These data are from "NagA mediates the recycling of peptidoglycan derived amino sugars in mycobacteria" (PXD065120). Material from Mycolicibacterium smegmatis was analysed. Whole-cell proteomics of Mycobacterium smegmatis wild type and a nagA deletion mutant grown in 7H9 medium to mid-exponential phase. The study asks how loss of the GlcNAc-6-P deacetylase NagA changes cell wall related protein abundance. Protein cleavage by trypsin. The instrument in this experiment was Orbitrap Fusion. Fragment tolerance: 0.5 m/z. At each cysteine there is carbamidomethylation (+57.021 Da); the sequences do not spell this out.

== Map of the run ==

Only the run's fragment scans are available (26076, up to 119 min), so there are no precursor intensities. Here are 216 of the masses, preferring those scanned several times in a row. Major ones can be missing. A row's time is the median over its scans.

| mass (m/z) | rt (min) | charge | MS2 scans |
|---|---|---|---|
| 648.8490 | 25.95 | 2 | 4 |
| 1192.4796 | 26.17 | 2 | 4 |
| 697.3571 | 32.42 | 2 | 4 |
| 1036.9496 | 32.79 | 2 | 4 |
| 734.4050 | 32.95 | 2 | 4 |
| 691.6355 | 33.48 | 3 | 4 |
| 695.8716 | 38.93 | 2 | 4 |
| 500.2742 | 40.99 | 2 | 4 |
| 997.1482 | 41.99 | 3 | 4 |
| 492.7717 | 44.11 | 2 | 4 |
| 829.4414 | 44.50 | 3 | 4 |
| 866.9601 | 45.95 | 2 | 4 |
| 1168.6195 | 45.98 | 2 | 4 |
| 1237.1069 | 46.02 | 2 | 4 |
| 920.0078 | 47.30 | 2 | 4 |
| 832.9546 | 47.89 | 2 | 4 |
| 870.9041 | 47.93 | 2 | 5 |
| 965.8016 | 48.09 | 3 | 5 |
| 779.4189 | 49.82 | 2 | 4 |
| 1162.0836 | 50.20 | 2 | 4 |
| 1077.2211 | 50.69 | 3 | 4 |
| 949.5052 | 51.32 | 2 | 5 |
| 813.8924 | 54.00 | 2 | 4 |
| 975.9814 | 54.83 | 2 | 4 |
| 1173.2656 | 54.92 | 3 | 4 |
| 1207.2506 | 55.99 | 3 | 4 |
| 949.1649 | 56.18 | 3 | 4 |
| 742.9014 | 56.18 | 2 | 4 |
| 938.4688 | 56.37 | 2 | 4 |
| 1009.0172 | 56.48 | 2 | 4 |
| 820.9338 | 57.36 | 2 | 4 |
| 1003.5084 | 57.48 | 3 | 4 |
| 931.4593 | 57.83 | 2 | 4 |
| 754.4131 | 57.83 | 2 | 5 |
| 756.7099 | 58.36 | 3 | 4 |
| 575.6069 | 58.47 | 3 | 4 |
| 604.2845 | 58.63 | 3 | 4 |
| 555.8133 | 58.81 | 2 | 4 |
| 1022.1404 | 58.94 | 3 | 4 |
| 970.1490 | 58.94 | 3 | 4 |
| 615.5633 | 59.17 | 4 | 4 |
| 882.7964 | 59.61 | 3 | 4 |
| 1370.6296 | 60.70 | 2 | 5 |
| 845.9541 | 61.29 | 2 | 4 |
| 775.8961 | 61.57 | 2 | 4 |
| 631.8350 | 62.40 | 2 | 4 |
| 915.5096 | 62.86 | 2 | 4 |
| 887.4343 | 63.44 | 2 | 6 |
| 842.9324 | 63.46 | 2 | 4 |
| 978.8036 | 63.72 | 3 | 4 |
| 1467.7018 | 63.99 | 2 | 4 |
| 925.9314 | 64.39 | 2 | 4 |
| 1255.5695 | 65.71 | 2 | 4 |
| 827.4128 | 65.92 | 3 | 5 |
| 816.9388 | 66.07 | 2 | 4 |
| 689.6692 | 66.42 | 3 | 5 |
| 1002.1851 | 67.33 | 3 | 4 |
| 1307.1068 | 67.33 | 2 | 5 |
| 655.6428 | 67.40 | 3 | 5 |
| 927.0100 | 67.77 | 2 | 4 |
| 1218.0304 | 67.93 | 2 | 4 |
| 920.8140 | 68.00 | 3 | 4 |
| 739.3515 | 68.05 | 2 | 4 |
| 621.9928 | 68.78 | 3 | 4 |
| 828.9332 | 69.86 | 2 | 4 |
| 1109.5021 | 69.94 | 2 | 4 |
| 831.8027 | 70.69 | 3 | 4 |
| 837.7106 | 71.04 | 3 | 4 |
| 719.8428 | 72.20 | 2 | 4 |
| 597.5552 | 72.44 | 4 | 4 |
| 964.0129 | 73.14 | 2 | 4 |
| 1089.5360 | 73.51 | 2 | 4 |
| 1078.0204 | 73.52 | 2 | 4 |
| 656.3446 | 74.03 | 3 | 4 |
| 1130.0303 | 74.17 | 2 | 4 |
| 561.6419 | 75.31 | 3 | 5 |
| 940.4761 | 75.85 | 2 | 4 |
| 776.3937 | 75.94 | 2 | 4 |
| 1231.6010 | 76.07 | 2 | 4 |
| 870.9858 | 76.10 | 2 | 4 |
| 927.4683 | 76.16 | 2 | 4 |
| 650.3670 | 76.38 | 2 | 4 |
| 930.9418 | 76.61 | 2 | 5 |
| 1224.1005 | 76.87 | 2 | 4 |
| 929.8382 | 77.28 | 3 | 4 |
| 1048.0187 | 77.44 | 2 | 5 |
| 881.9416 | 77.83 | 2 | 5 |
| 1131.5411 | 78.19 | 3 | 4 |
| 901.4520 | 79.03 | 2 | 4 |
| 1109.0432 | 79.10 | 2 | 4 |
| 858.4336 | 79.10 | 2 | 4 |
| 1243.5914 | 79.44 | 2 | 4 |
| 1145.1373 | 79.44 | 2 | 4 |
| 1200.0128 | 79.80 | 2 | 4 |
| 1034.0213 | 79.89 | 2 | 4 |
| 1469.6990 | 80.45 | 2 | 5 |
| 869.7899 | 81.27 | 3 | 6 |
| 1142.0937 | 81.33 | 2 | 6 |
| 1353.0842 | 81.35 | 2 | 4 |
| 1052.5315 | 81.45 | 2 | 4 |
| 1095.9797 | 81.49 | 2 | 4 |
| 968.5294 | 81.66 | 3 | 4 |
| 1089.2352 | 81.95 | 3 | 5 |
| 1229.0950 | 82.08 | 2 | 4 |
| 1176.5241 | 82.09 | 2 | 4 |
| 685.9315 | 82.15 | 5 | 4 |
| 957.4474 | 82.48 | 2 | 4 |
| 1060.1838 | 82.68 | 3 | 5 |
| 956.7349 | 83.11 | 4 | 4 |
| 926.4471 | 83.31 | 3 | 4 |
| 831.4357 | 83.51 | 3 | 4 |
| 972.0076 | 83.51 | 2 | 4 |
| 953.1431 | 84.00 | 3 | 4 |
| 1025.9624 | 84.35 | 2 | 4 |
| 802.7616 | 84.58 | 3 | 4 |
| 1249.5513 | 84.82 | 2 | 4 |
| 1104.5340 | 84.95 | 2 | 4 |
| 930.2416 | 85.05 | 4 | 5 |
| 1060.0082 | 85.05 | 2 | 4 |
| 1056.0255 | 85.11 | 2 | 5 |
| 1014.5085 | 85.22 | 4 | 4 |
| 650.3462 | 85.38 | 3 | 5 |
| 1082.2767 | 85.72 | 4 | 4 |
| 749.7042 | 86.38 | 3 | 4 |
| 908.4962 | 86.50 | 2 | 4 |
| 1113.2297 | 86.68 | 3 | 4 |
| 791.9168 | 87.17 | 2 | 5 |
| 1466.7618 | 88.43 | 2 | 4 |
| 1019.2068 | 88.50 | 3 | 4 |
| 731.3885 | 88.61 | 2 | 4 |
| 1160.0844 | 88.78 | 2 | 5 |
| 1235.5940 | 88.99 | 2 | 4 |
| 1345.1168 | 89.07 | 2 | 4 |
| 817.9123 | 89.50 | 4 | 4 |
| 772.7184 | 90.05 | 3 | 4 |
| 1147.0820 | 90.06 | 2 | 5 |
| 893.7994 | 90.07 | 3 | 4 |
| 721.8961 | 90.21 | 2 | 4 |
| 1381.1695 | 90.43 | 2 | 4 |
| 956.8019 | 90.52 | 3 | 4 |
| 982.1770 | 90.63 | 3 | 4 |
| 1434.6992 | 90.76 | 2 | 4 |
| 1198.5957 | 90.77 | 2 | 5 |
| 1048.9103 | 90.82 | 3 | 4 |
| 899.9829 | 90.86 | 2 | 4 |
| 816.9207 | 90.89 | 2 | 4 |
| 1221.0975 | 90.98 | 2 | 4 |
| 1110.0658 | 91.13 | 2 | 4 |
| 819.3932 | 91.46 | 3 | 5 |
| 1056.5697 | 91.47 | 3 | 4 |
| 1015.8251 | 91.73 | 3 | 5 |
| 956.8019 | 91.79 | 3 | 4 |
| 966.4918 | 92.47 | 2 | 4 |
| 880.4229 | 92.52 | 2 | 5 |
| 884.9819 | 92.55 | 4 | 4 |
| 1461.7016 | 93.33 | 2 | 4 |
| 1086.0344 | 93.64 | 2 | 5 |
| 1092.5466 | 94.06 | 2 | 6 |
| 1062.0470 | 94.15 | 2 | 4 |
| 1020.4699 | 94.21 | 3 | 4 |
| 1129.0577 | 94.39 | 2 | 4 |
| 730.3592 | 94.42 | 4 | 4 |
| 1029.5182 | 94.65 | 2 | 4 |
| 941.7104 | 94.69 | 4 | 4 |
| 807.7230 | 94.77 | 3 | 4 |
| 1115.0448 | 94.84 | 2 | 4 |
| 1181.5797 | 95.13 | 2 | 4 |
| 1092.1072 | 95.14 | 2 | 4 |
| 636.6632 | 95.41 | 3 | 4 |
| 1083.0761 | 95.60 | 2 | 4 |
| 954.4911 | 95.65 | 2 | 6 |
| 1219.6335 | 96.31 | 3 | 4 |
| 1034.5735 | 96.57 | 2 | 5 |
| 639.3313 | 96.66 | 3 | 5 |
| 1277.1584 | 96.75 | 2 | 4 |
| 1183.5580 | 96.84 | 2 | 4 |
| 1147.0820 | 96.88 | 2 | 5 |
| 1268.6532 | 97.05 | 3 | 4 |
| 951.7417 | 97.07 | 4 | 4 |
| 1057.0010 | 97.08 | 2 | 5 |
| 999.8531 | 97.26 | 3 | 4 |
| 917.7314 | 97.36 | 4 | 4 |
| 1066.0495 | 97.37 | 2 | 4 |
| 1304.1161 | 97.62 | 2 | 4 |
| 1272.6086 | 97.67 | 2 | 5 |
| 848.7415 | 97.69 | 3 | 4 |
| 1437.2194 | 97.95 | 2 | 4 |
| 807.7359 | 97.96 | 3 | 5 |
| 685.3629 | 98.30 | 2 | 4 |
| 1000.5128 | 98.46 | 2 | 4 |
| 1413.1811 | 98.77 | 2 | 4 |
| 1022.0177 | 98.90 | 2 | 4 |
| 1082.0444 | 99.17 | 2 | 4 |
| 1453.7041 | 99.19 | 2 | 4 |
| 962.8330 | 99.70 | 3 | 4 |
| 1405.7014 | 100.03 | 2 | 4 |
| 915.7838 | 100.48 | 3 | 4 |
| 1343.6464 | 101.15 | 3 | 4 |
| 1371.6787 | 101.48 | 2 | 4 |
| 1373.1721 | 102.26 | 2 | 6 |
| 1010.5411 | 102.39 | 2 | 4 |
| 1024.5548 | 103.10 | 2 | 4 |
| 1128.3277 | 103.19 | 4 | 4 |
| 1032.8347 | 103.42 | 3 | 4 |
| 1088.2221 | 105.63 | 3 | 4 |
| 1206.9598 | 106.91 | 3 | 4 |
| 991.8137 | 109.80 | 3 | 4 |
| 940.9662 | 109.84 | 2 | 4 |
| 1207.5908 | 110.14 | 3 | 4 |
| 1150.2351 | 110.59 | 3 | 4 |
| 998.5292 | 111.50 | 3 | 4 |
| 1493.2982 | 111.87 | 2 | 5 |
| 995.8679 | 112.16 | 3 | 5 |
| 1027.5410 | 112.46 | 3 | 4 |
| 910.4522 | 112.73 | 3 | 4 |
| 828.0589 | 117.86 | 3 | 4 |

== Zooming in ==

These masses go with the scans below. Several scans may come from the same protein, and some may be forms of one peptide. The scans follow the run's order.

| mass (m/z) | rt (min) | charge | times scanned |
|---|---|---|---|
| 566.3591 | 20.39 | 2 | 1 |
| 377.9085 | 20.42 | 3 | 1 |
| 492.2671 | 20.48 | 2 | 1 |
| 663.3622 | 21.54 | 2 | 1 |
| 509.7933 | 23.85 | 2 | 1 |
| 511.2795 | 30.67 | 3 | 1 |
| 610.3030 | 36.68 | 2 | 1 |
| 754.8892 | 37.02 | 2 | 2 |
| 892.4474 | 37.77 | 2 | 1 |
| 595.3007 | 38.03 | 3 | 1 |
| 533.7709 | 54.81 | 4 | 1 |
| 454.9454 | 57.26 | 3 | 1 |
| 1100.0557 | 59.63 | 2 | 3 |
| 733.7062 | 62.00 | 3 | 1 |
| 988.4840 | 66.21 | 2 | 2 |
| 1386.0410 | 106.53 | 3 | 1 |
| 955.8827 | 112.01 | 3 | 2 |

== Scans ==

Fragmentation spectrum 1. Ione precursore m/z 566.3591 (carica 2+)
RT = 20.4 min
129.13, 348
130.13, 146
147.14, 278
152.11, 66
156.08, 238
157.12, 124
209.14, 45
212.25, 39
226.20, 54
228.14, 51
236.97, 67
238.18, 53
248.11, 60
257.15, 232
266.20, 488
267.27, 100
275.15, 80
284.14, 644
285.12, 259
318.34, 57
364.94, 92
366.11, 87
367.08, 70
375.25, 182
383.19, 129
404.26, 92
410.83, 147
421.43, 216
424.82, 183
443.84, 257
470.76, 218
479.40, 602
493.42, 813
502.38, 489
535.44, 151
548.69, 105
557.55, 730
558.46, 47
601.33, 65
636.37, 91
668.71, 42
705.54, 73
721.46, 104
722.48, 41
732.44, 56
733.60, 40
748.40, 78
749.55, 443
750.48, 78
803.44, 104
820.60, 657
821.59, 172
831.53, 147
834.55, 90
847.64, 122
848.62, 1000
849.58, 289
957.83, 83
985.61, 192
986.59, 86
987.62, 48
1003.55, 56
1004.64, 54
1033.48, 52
Peak identities:
m/z 147.14: y1
m/z 284.14: y2
m/z 383.19: y3
m/z 847.64: y7
m/z 535.44: b4
m/z 636.37: b5
m/z 749.55: b6
m/z 375.25: b6(2+)
m/z 848.62: b7
m/z 985.61: b8
m/z 493.42: b8(2+)
m/z 266.20: y2-H2O
m/z 404.26: b3-H2O
m/z 732.44: b6-NH3
m/z 831.53: b7-NH3
m/z 257.15: a2
m/z 721.46: a6
m/z 129.13: a1 or y1-H2O
m/z 479.40: y8-H2O(2+) or y4-NH3
m/z 557.55: p-H2O(2+)
m/z 750.48: b6 13C
m/z 849.58: b7 13C
m/z 986.59: b8 13C
Sequence: RKHLTLVHK
Probability correct: 0.99
Source protein: 3-isopropylmalate dehydrogenase (leuB, I7G821)

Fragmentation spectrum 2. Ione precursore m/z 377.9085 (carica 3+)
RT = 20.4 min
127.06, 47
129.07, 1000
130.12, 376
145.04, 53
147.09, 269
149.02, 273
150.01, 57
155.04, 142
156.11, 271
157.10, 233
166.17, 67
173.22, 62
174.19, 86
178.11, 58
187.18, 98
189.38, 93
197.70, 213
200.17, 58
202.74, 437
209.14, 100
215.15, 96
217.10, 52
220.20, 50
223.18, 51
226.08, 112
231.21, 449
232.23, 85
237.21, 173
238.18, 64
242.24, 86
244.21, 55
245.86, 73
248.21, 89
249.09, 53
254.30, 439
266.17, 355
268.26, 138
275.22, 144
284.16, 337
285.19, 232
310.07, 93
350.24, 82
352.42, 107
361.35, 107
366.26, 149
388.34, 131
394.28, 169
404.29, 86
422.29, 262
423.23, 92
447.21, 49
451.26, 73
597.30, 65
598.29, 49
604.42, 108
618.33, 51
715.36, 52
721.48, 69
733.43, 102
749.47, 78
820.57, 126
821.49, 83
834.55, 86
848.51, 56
Same neutral mass as scan 1, at another charge and at about the same time. Recurring here: scan 1's b6, b7, y1 and y2.
Peak identities:
m/z 147.09: y1
m/z 284.16: y2
m/z 597.30: y5
m/z 422.29: b3
m/z 749.47: b6
m/z 848.51: b7
m/z 266.17: y2-H2O
m/z 404.29: b3-H2O
m/z 618.33: b5-H2O
m/z 394.28: a3
m/z 129.07: a1 or y1-H2O
m/z 268.26: b4(2+) or b2-NH3
m/z 366.26: b6-H2O(2+) or y3-NH3
m/z 423.23: b3 13C
Sequence: RKHLTLVHK
Probability correct: 0.99
Source protein: 3-isopropylmalate dehydrogenase (leuB, I7G821)

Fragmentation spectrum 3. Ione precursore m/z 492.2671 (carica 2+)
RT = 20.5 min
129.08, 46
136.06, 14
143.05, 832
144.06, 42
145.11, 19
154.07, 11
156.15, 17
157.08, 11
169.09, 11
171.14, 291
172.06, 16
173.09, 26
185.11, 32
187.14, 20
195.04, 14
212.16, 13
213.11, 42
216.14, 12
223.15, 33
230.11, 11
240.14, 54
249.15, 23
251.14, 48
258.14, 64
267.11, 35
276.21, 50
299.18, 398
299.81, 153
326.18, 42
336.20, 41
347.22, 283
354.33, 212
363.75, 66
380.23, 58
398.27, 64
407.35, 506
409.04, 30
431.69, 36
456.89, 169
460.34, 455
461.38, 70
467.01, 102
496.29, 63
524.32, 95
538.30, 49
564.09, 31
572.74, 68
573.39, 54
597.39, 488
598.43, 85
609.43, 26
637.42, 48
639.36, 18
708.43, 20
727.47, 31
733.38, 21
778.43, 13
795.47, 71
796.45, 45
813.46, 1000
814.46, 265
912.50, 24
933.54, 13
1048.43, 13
Peak identities:
m/z 276.21: y2
m/z 347.22: y3
m/z 460.34: y4
m/z 597.39: y5
m/z 299.18: y5(2+)
m/z 363.75: y6(2+)
m/z 813.46: y7
m/z 407.35: y7(2+)
m/z 912.50: y8
m/z 456.89: y8(2+)
m/z 171.14: b2
m/z 258.14: b3
m/z 524.32: b5
m/z 637.42: b6
m/z 795.47: y7-H2O
m/z 240.14: b3-H2O
m/z 143.05: a2
m/z 496.29: a5
m/z 609.43: a6
m/z 461.38: y4 13C
m/z 598.43: y5 13C
m/z 814.46: y7 13C
Sequence: AVSEHLATR
Probability correct: 0.99
Source protein: 3-isopropylmalate dehydrogenase (leuB, I7G821)

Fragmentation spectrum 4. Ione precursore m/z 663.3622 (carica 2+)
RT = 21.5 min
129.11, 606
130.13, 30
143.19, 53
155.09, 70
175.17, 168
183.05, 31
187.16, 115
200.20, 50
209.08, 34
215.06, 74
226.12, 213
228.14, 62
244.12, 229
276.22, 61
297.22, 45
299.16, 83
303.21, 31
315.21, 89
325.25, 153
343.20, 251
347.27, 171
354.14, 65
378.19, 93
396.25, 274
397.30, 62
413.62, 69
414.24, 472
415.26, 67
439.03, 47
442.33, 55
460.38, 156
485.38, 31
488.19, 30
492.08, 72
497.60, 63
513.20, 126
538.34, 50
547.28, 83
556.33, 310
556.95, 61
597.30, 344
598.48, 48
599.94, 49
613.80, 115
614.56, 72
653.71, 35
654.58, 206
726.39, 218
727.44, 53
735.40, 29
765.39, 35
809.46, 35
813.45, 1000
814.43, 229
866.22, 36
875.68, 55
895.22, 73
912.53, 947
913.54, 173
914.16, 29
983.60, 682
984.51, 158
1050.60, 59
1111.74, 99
Compared with scan 3, the neutral mass is about 342.19 Da heavier. Shared peaks include that scan's y2, y3, y4, y5, y7 and y8. Shifted by that mass: scan 3's b2 to 513.20 (b5 here).
Peak identities:
m/z 175.17: y1
m/z 276.22: y2
m/z 347.27: y3
m/z 460.38: y4
m/z 597.30: y5
m/z 726.39: y6
m/z 813.45: y7
m/z 912.53: y8
m/z 983.60: y9
m/z 1111.74: y10
m/z 556.33: y10(2+)
m/z 613.80: y11(2+)
m/z 215.06: b2
m/z 343.20: b3
m/z 414.24: b4
m/z 513.20: b5
m/z 1050.60: b10
m/z 442.33: y4-H2O
m/z 325.25: b3-H2O
m/z 396.25: b4-H2O
m/z 187.16: a2
m/z 315.21: a3
m/z 485.38: a5
m/z 654.58: p-H2O(2+)
m/z 415.26: b4 13C
m/z 598.48: y5 13C
m/z 727.44: y6 13C
m/z 814.43: y7 13C
m/z 913.54: y8 13C
m/z 984.51: y9 13C
Sequence: VDKAVSEHLATR
Probability correct: 0.99
Source protein: 3-isopropylmalate dehydrogenase (leuB, I7G821)

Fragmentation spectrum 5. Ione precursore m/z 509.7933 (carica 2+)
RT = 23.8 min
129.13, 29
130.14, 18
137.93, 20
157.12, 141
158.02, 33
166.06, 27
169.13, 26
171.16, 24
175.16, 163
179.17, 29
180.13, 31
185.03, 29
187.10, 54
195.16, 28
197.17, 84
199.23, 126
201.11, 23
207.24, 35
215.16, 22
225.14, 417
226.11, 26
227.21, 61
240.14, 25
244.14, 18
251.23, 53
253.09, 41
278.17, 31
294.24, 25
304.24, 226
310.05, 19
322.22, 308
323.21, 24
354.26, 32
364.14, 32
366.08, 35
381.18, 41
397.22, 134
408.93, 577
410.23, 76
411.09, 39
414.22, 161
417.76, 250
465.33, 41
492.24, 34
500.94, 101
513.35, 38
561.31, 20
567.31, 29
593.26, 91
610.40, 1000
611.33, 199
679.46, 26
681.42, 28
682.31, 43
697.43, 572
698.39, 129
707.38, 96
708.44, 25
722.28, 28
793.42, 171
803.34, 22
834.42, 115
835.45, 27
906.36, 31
Peak identities:
m/z 175.16: y1
m/z 414.22: y4
m/z 513.35: y5
m/z 610.40: y6
m/z 697.43: y7
m/z 834.42: y8
m/z 417.76: y8(2+)
m/z 322.22: b3
m/z 397.22: y4-NH3
m/z 679.46: y7-H2O
m/z 408.93: y8-H2O(2+)
m/z 304.24: b3-H2O
m/z 294.24: a3
m/z 381.18: a4
m/z 157.12: a2 or y1-H2O
m/z 500.94: p-H2O(2+)
m/z 611.33: y6 13C
m/z 698.39: y7 13C
m/z 835.45: y8 13C
Sequence: AIHSPVPAAR
Probability correct: 0.99
Source protein: 2-dehydro-3-deoxy-phosphogluconate aldolase (eda, A0QP88)

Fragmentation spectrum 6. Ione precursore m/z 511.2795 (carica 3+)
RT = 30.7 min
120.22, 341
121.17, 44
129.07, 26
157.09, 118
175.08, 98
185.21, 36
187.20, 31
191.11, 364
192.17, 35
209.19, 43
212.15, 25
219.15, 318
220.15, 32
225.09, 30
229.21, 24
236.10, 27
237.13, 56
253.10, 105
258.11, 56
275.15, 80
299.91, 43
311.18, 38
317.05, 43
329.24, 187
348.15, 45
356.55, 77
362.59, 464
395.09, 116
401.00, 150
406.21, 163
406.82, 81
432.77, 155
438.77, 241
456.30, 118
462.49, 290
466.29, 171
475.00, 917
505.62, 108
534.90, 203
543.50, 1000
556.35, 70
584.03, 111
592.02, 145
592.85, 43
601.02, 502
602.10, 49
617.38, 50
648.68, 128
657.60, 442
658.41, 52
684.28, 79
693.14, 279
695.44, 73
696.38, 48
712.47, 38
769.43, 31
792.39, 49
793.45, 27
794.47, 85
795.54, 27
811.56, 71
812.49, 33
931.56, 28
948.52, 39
Peak identities:
m/z 175.08: y1
m/z 329.24: y3
m/z 712.47: y6
m/z 811.56: y7
m/z 406.21: y7(2+)
m/z 948.52: y8
m/z 475.00: y8(2+)
m/z 543.50: y9(2+)
m/z 362.59: y9(3+)
m/z 601.02: y10(2+)
m/z 401.00: y10(3+)
m/z 657.60: y11(2+)
m/z 438.77: y11(3+)
m/z 693.14: y12(2+)
m/z 462.49: y12(3+)
m/z 219.15: b2
m/z 157.09: y1-H2O
m/z 794.47: y7-NH3
m/z 592.02: y10-H2O(2+)
m/z 191.11: a2
m/z 505.62: p-H2O(3+)
m/z 120.22: immonium F
m/z 795.54: y7-NH3 13C
m/z 812.49: y7 13C
Sequence: FALDHHVNLRPGR
Probability correct: 0.99
Source protein: 3-isopropylmalate dehydrogenase (leuB, I7G821)

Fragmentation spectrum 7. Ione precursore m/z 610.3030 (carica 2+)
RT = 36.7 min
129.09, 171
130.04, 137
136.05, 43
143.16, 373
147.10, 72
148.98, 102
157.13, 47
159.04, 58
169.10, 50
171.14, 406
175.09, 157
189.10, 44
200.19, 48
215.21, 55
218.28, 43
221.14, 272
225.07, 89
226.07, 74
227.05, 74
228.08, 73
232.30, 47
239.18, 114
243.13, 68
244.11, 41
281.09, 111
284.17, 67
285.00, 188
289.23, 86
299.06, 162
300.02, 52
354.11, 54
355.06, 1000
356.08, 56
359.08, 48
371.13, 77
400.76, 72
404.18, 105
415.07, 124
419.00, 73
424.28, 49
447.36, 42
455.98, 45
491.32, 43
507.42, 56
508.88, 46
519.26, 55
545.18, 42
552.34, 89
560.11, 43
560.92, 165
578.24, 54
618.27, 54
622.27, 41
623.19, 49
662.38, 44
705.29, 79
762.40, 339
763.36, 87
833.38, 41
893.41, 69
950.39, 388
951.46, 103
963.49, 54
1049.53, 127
Peak identities:
m/z 147.10: y1
m/z 218.28: y2
m/z 289.23: y3
m/z 404.18: y4
m/z 519.26: y5
m/z 618.27: y6
m/z 705.29: y7
m/z 762.40: y8
m/z 893.41: y9
m/z 447.36: y9(2+)
m/z 950.39: y10
m/z 1049.53: y11
m/z 171.14: b2
m/z 129.09: y1-H2O
m/z 200.19: y2-H2O
m/z 143.16: a2
m/z 763.36: y8 13C
m/z 951.46: y10 13C
Sequence: AVVGMGSVDDAAK
Probability correct: 0.99
Source protein: Luciferase-like domain-containing protein (MSMEI_0725, I7F6J0)

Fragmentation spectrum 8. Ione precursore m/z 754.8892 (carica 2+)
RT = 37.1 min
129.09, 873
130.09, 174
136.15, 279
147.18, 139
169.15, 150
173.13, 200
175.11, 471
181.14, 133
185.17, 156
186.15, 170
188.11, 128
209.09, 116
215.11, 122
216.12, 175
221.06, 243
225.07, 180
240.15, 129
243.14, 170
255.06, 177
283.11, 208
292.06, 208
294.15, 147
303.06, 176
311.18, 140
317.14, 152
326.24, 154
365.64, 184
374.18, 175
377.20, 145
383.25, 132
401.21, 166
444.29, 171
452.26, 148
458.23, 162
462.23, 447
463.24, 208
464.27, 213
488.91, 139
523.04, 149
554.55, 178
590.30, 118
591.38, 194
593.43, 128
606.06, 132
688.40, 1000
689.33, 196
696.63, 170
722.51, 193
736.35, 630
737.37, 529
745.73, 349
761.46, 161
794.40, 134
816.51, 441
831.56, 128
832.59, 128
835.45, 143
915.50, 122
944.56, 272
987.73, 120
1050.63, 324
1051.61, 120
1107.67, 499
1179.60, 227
Peak identities:
m/z 175.11: y1
m/z 591.38: y5
m/z 688.40: y6
m/z 816.51: y7
m/z 944.56: y8
m/z 1107.67: y9
m/z 554.55: y9(2+)
m/z 303.06: b4
m/z 374.18: a5
m/z 745.73: p-H2O(2+)
m/z 136.15: immonium Y
m/z 689.33: y6 13C
Sequence: GMGGVYQKPLATMR
Probability correct: 0.98
Source protein: Luciferase-like domain-containing protein (MSMEI_0725, I7F6J0)

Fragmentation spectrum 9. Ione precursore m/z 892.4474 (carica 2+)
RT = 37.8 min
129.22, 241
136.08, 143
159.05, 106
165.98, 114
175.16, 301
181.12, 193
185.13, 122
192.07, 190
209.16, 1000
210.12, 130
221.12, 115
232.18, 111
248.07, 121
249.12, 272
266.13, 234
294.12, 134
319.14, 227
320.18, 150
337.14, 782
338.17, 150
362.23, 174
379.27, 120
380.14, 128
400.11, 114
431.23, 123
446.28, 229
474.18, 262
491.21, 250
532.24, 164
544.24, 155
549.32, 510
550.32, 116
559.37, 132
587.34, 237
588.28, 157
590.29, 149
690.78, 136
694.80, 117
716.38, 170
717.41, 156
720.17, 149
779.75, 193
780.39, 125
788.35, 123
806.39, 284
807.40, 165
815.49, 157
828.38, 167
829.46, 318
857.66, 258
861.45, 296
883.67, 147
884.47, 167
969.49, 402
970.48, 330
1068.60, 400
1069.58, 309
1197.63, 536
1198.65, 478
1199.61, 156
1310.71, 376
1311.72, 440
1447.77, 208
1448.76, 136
Peak identities:
m/z 175.16: y1
m/z 338.17: y2
m/z 549.32: y4
m/z 806.39: y7
m/z 969.49: y8
m/z 1068.60: y9
m/z 1197.63: y10
m/z 1310.71: y11
m/z 1447.77: y12
m/z 209.16: b2
m/z 337.14: b3
m/z 474.18: b4
m/z 587.34: b5
m/z 716.38: b6
m/z 815.49: b7
m/z 532.24: y4-NH3
m/z 319.14: b3-H2O
m/z 181.12: a2
m/z 446.28: a4
m/z 559.37: a5
m/z 788.35: y13(2+) or y7-H2O
m/z 883.67: p-H2O(2+)
m/z 136.08: immonium Y
m/z 550.32: y4 13C
m/z 807.40: y7 13C
m/z 1069.58: y9 13C
m/z 1198.65: y10 13C
m/z 1448.76: y12 13C
Sequence: AHQHLEVYSGLPNYR
Probability correct: 0.99
Source protein: Luciferase-like domain-containing protein (MSMEI_0725, I7F6J0)

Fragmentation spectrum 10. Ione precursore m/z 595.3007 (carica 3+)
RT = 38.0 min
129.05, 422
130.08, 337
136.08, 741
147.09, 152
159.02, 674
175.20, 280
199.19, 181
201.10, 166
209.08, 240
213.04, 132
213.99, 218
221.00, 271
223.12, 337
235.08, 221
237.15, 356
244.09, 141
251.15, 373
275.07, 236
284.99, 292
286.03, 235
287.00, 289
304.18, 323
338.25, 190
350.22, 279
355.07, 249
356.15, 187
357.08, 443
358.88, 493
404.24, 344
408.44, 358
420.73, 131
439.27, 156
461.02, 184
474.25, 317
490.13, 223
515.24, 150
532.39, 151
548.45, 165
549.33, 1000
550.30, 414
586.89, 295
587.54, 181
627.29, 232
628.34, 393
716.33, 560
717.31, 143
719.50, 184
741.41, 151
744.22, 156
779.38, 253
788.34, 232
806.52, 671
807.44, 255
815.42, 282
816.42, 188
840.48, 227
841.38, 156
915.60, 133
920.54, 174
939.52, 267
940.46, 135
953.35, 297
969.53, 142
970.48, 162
The same neutral mass as scan 9, in a different charge state and at about the same time. The peaks in common include that scan's b4, b6, b7, y1, y2, y4, y7 and y8.
Peak identities:
m/z 175.20: y1
m/z 338.25: y2
m/z 549.33: y4
m/z 719.50: y6
m/z 806.52: y7
m/z 969.53: y8
m/z 209.08: b2
m/z 474.25: b4
m/z 716.33: b6
m/z 358.88: b6(2+)
m/z 815.42: b7
m/z 408.44: b7(2+)
m/z 136.08: immonium Y
m/z 550.30: y4 13C
m/z 717.31: b6 13C
m/z 807.44: y7 13C
m/z 816.42: b7 13C
Sequence: AHQHLEVYSGLPNYR
Probability correct: 0.99
Source protein: Luciferase-like domain-containing protein (MSMEI_0725, I7F6J0)

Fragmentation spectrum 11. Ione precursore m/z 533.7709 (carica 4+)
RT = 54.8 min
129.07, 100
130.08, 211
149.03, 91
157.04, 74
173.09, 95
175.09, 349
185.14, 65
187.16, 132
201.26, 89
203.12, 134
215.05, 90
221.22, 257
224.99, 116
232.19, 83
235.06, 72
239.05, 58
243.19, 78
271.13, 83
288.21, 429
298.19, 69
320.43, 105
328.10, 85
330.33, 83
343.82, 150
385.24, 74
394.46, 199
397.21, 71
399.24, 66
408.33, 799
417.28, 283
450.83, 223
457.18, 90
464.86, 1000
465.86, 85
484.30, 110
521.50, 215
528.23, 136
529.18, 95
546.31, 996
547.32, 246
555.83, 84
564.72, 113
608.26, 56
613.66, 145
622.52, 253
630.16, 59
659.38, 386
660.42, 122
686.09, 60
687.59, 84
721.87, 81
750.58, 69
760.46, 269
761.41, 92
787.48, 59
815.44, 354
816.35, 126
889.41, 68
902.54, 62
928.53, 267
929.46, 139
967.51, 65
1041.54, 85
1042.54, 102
Peak identities:
m/z 175.09: y1
m/z 288.21: y2
m/z 417.28: y3
m/z 546.31: y4
m/z 659.38: y5
m/z 330.33: y5(2+)
m/z 760.46: y6
m/z 889.41: y7
m/z 457.18: b3
m/z 528.23: b4
m/z 343.82: b6(2+)
m/z 815.44: b7
m/z 408.33: b7(2+)
m/z 928.53: b8
m/z 464.86: b8(2+)
m/z 1041.54: b9
m/z 521.50: b9(2+)
m/z 564.72: b10(2+)
m/z 622.52: b11(2+)
m/z 157.04: y1-H2O
m/z 399.24: y3-H2O
m/z 555.83: b10-H2O(2+)
m/z 129.07: a1
m/z 787.48: a7
m/z 547.32: y4 13C
m/z 660.42: y5 13C
m/z 761.41: y6 13C
m/z 816.35: b7 13C
m/z 929.46: b8 13C
Sequence: RYHATGELLSDETIEELR
Probability correct: 0.99
Source protein: 3-isopropylmalate dehydrogenase (leuB, I7G821)

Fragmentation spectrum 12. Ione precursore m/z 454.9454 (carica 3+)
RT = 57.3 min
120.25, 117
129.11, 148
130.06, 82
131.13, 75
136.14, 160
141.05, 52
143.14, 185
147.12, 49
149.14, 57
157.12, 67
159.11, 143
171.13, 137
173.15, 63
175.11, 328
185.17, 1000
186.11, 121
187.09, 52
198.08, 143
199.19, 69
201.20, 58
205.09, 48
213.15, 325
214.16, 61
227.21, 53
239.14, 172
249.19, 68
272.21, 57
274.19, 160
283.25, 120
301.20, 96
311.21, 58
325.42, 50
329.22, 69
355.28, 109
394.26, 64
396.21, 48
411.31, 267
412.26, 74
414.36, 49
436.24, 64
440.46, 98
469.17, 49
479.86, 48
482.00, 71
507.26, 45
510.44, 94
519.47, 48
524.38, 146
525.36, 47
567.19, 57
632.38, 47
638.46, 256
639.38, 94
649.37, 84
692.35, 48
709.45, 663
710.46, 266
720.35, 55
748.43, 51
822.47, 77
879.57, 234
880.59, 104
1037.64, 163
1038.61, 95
Peak identities:
m/z 175.11: y1
m/z 274.19: y2
m/z 411.31: y3
m/z 524.38: y4
m/z 638.46: y5
m/z 709.45: y6
m/z 879.57: y8
m/z 440.46: y8(2+)
m/z 1037.64: y10
m/z 519.47: y10(2+)
m/z 213.15: b2
m/z 157.12: y1-H2O
m/z 394.26: y3-NH3
m/z 510.44: y10-H2O(2+)
m/z 185.17: a2
m/z 355.28: y6(2+) or a4
m/z 412.26: y3 13C
m/z 525.36: y4 13C
m/z 639.38: y5 13C
m/z 710.46: y6 13C
m/z 880.59: y8 13C
m/z 1038.61: y10 13C
Sequence: LVIGTGIANIHVR
Probability correct: 0.99
Source protein: Luciferase-like domain-containing protein (MSMEI_0725, I7F6J0)

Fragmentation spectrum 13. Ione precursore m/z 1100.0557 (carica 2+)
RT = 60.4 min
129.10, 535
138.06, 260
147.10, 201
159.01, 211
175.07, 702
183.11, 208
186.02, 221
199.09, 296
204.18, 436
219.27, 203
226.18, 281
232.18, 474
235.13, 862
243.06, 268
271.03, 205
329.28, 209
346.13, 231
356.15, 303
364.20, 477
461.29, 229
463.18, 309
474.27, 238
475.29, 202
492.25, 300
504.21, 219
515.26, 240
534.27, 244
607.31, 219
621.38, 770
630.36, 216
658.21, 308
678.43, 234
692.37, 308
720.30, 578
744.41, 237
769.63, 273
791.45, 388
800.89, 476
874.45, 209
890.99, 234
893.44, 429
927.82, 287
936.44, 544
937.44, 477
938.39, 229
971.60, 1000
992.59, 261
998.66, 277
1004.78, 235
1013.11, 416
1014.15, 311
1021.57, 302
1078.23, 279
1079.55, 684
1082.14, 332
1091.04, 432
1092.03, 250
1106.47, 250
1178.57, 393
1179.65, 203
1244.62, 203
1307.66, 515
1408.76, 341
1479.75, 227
Peak identities:
m/z 175.07: y1
m/z 607.31: y5
m/z 678.43: y6
m/z 893.44: y8
m/z 992.59: y9
m/z 1079.55: y10
m/z 1178.57: y11
m/z 1307.66: y12
m/z 1408.76: y13
m/z 1479.75: y14
m/z 971.60: y18(2+)
m/z 492.25: b5
m/z 621.38: b6
m/z 720.30: b7
m/z 791.45: b8
m/z 1021.57: b10
m/z 474.27: b5-H2O
m/z 874.45: b9-H2O
m/z 129.10: a2
m/z 692.37: a7
m/z 1013.11: b20(2+) or y19-H2O(2+)
m/z 1091.04: p-H2O(2+)
m/z 1179.65: y11 13C
Sequence: VGTPHEVATEVSVNTAFGVER
Probability correct: 0.99
Source protein: 3-isopropylmalate dehydrogenase (leuB, I7G821)

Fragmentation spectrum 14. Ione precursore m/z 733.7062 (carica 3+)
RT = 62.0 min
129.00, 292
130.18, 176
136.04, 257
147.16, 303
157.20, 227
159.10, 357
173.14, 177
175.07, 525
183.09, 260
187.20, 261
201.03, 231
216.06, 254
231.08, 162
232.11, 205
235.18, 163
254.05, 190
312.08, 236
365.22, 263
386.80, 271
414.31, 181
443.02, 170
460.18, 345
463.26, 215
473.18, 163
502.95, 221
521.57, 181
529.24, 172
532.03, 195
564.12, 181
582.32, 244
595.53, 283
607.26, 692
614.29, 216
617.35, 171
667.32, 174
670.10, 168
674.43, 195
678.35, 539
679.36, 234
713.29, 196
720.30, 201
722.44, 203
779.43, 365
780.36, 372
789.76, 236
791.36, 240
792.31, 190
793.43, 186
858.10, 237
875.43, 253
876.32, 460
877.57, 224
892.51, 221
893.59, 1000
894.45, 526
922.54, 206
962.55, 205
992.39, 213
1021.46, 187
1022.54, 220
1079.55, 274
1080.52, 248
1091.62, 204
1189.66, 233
Same neutral mass as scan 13, in a different charge state, but 2 min later. Shared peaks include scan 13's b8, b10, y1, y5, y6, y8, y9 and y10.
Peak identities:
m/z 175.07: y1
m/z 460.18: y4
m/z 607.26: y5
m/z 678.35: y6
m/z 779.43: y7
m/z 893.59: y8
m/z 992.39: y9
m/z 1079.55: y10
m/z 789.76: y15(2+)
m/z 720.30: b7
m/z 791.36: b8
m/z 892.51: b9
m/z 1021.46: b10
m/z 129.00: a2
m/z 679.36: y6 13C
m/z 894.45: y8 13C
Sequence: VGTPHEVATEVSVNTAFGVER
Probability correct: 0.99
Source protein: 3-isopropylmalate dehydrogenase (leuB, I7G821)

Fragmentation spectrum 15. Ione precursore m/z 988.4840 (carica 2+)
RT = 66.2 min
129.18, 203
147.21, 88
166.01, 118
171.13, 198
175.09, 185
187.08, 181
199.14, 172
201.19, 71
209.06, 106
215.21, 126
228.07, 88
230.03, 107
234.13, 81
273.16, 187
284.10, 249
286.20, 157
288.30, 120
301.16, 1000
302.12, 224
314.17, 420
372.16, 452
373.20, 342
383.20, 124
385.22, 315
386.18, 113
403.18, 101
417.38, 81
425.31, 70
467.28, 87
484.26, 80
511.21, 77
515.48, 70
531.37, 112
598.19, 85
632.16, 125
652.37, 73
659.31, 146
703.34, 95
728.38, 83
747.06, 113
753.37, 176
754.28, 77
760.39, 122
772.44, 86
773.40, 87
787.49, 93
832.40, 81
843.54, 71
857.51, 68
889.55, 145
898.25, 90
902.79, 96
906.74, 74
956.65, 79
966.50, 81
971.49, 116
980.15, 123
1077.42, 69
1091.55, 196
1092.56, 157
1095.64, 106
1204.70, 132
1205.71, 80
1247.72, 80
Relative to scan 11, this peptide measures about 156.10 Da lighter. Shared peaks include scan 11's y1, y2, y3, y6 and y7. Shifted by that mass: scan 11's b3 to 301.16 (b2 here), b4 to 372.16 (b3 here), b8 to 772.44 (b7 here).
Peak identities:
m/z 175.09: y1
m/z 288.30: y2
m/z 417.38: y3
m/z 760.39: y6
m/z 889.55: y7
m/z 1091.55: y9
m/z 1204.70: y10
m/z 301.16: b2
m/z 372.16: b3
m/z 772.44: b7
m/z 273.16: a2
m/z 857.51: a8
m/z 659.31: b6 or y5
m/z 1092.56: y9 13C
m/z 1205.71: y10 13C
Sequence: YHATGELLSDETIEELR
Probability correct: 0.99
Source protein: 3-isopropylmalate dehydrogenase (leuB, I7G821)

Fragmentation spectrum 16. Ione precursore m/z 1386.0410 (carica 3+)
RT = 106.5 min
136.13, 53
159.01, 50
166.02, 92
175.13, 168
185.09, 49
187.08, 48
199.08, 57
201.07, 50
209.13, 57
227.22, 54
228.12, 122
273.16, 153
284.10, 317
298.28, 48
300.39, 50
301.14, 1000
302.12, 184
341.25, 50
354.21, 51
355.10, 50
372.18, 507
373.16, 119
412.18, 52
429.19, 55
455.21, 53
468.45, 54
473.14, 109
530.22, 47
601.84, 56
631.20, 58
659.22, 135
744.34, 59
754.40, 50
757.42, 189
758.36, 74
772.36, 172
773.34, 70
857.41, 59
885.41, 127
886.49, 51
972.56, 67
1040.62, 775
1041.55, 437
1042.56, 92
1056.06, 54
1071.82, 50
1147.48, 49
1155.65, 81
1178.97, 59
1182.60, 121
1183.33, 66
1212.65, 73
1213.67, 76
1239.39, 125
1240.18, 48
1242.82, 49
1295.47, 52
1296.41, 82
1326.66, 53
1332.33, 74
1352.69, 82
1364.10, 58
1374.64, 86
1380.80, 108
Relative to scan 15, the neutral mass is about 2180.15 Da heavier. Shared peaks include that scan's b2, b3, b7 and y1.
Peak identities:
m/z 175.13: y1
m/z 209.13: y3(2+)
m/z 757.42: y7
m/z 1040.62: y10
m/z 1155.65: y11
m/z 1212.65: y12
m/z 301.14: b2
m/z 372.18: b3
m/z 473.14: b4
m/z 530.22: b5
m/z 772.36: b7
m/z 885.41: b8
m/z 972.56: b9
m/z 1182.60: b21(2+)
m/z 1239.39: b22(2+)
m/z 1380.80: b25(2+)
m/z 284.10: b2-NH3
m/z 354.21: b3-H2O
m/z 455.21: b4-H2O
m/z 228.12: b4-H2O(2+)
m/z 754.40: b7-H2O
m/z 273.16: a2
m/z 744.34: a7
m/z 659.22: b6 or b12(2+)
m/z 373.16: b3 13C
m/z 758.36: y7 13C
m/z 773.34: b7 13C
m/z 886.49: b8 13C
m/z 1041.55: y10 13C
Sequence: YHATGELLSDETIEELRGYDAILLGAIGDPSVPSGVLER
Probability correct: 0.99
Source protein: 3-isopropylmalate dehydrogenase (leuB, I7G821)

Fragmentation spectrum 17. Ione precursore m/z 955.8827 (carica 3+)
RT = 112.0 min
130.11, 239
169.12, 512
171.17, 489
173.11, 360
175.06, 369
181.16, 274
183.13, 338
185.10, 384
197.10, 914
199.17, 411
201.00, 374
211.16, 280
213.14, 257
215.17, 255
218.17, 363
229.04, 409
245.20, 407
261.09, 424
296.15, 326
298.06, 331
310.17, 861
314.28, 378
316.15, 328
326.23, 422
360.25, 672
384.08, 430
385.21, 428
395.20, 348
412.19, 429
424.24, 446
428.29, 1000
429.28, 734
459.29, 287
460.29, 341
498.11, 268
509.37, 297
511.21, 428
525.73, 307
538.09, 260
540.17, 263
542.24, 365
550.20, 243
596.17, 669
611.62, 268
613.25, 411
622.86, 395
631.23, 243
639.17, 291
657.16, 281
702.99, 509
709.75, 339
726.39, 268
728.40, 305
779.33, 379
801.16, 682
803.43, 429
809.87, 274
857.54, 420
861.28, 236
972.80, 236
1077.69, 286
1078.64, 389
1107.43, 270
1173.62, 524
Peak identities:
m/z 218.17: y2
m/z 428.29: y4
m/z 1107.43: y11
m/z 702.99: y14(2+)
m/z 801.16: y16(2+)
m/z 201.00: b2
m/z 316.15: b3
m/z 130.11: y1-NH3
m/z 509.37: y5-H2O
m/z 498.11: b5-H2O
m/z 726.39: b7-H2O
m/z 173.11: a2
m/z 857.54: b8 or y17(2+)
Sequence: SLDSLLDLVPVIPVVVVHDAADAVPIAK
Probability correct: 0.90
Source protein: 2-dehydro-3-deoxy-phosphogluconate aldolase (eda, A0QP88)

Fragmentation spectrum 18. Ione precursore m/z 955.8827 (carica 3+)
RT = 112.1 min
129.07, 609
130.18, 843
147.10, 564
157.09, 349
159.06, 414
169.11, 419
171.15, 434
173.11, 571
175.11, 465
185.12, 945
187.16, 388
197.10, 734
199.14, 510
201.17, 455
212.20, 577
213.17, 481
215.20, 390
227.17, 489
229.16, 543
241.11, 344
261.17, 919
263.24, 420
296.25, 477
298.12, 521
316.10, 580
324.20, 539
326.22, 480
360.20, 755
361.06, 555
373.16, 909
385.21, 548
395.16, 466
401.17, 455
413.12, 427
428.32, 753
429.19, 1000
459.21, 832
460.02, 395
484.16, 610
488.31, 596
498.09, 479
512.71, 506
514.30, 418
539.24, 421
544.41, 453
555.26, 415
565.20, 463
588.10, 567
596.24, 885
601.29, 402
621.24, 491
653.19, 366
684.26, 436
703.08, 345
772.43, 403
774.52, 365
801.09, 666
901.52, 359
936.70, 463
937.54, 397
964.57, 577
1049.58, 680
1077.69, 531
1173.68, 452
Same precursor as scan 17 and at about the same time. Shared peaks include that scan's b2, b3, y4, y14(2+) and y16(2+).
Peak identities:
m/z 147.10: y1
m/z 428.32: y4
m/z 703.08: y14(2+)
m/z 801.09: y16(2+)
m/z 201.17: b2
m/z 316.10: b3
m/z 129.07: y1-H2O
m/z 173.11: a2
Sequence: SLDSLLDLVPVIPVVVVHDAADAVPIAK
Probability correct: 0.90
Source protein: 2-dehydro-3-deoxy-phosphogluconate aldolase (eda, A0QP88)

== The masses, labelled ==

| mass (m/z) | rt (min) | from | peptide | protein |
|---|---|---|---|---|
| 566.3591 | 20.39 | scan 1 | RKHLTLVHK | leuB |
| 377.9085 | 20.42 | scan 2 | RKHLTLVHK | leuB |
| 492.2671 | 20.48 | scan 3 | AVSEHLATR | leuB |
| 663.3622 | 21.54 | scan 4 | VDKAVSEHLATR | leuB |
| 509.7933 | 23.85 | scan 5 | AIHSPVPAAR | eda |
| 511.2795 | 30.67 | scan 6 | FALDHHVNLRPGR | leuB |
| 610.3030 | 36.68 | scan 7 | AVVGMGSVDDAAK | Luciferase-like domain-containing protein (I7F6J0) |
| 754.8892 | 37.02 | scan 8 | GMGGVYQKPLATMR | Luciferase-like domain-containing protein (I7F6J0) |
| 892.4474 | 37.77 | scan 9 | AHQHLEVYSGLPNYR | Luciferase-like domain-containing protein (I7F6J0) |
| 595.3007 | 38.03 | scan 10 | AHQHLEVYSGLPNYR | Luciferase-like domain-containing protein (I7F6J0) |
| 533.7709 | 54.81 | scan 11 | RYHATGELLSDETIEELR | leuB |
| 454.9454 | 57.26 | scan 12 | LVIGTGIANIHVR | Luciferase-like domain-containing protein (I7F6J0) |
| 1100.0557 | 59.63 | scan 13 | VGTPHEVATEVSVNTAFGVER | leuB |
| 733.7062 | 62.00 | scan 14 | VGTPHEVATEVSVNTAFGVER | leuB |
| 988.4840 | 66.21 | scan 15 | YHATGELLSDETIEELR | leuB |
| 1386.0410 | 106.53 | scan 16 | YHATGELLSDETIEELRGYDAILLGAIGDPSVPSGVLER | leuB |
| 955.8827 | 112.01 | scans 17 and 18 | SLDSLLDLVPVIPVVVVHDAADAVPIAK | eda |

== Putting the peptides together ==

- Scans 1, 2, 3, 4, 6, 11, 13, 14, 15 and 16: 8 peptides of 3-isopropylmalate dehydrogenase (leuB, I7G821). These scans cover residues 45-84, 92-104, 141-161, 174-182 and 311-322 of its 340 residues.
- Scans 5, 17 and 18: 2 peptides of 2-dehydro-3-deoxy-phosphogluconate aldolase (eda, A0QP88). These scans cover residues 2-29 and 143-152 of its 209 residues.
- Scans 7, 8, 9, 10 and 12: 4 peptides of Luciferase-like domain-containing protein (MSMEI_0725, I7F6J0). These scans cover residues 68-80, 115-128, 212-226 and 250-262 of its 302 residues.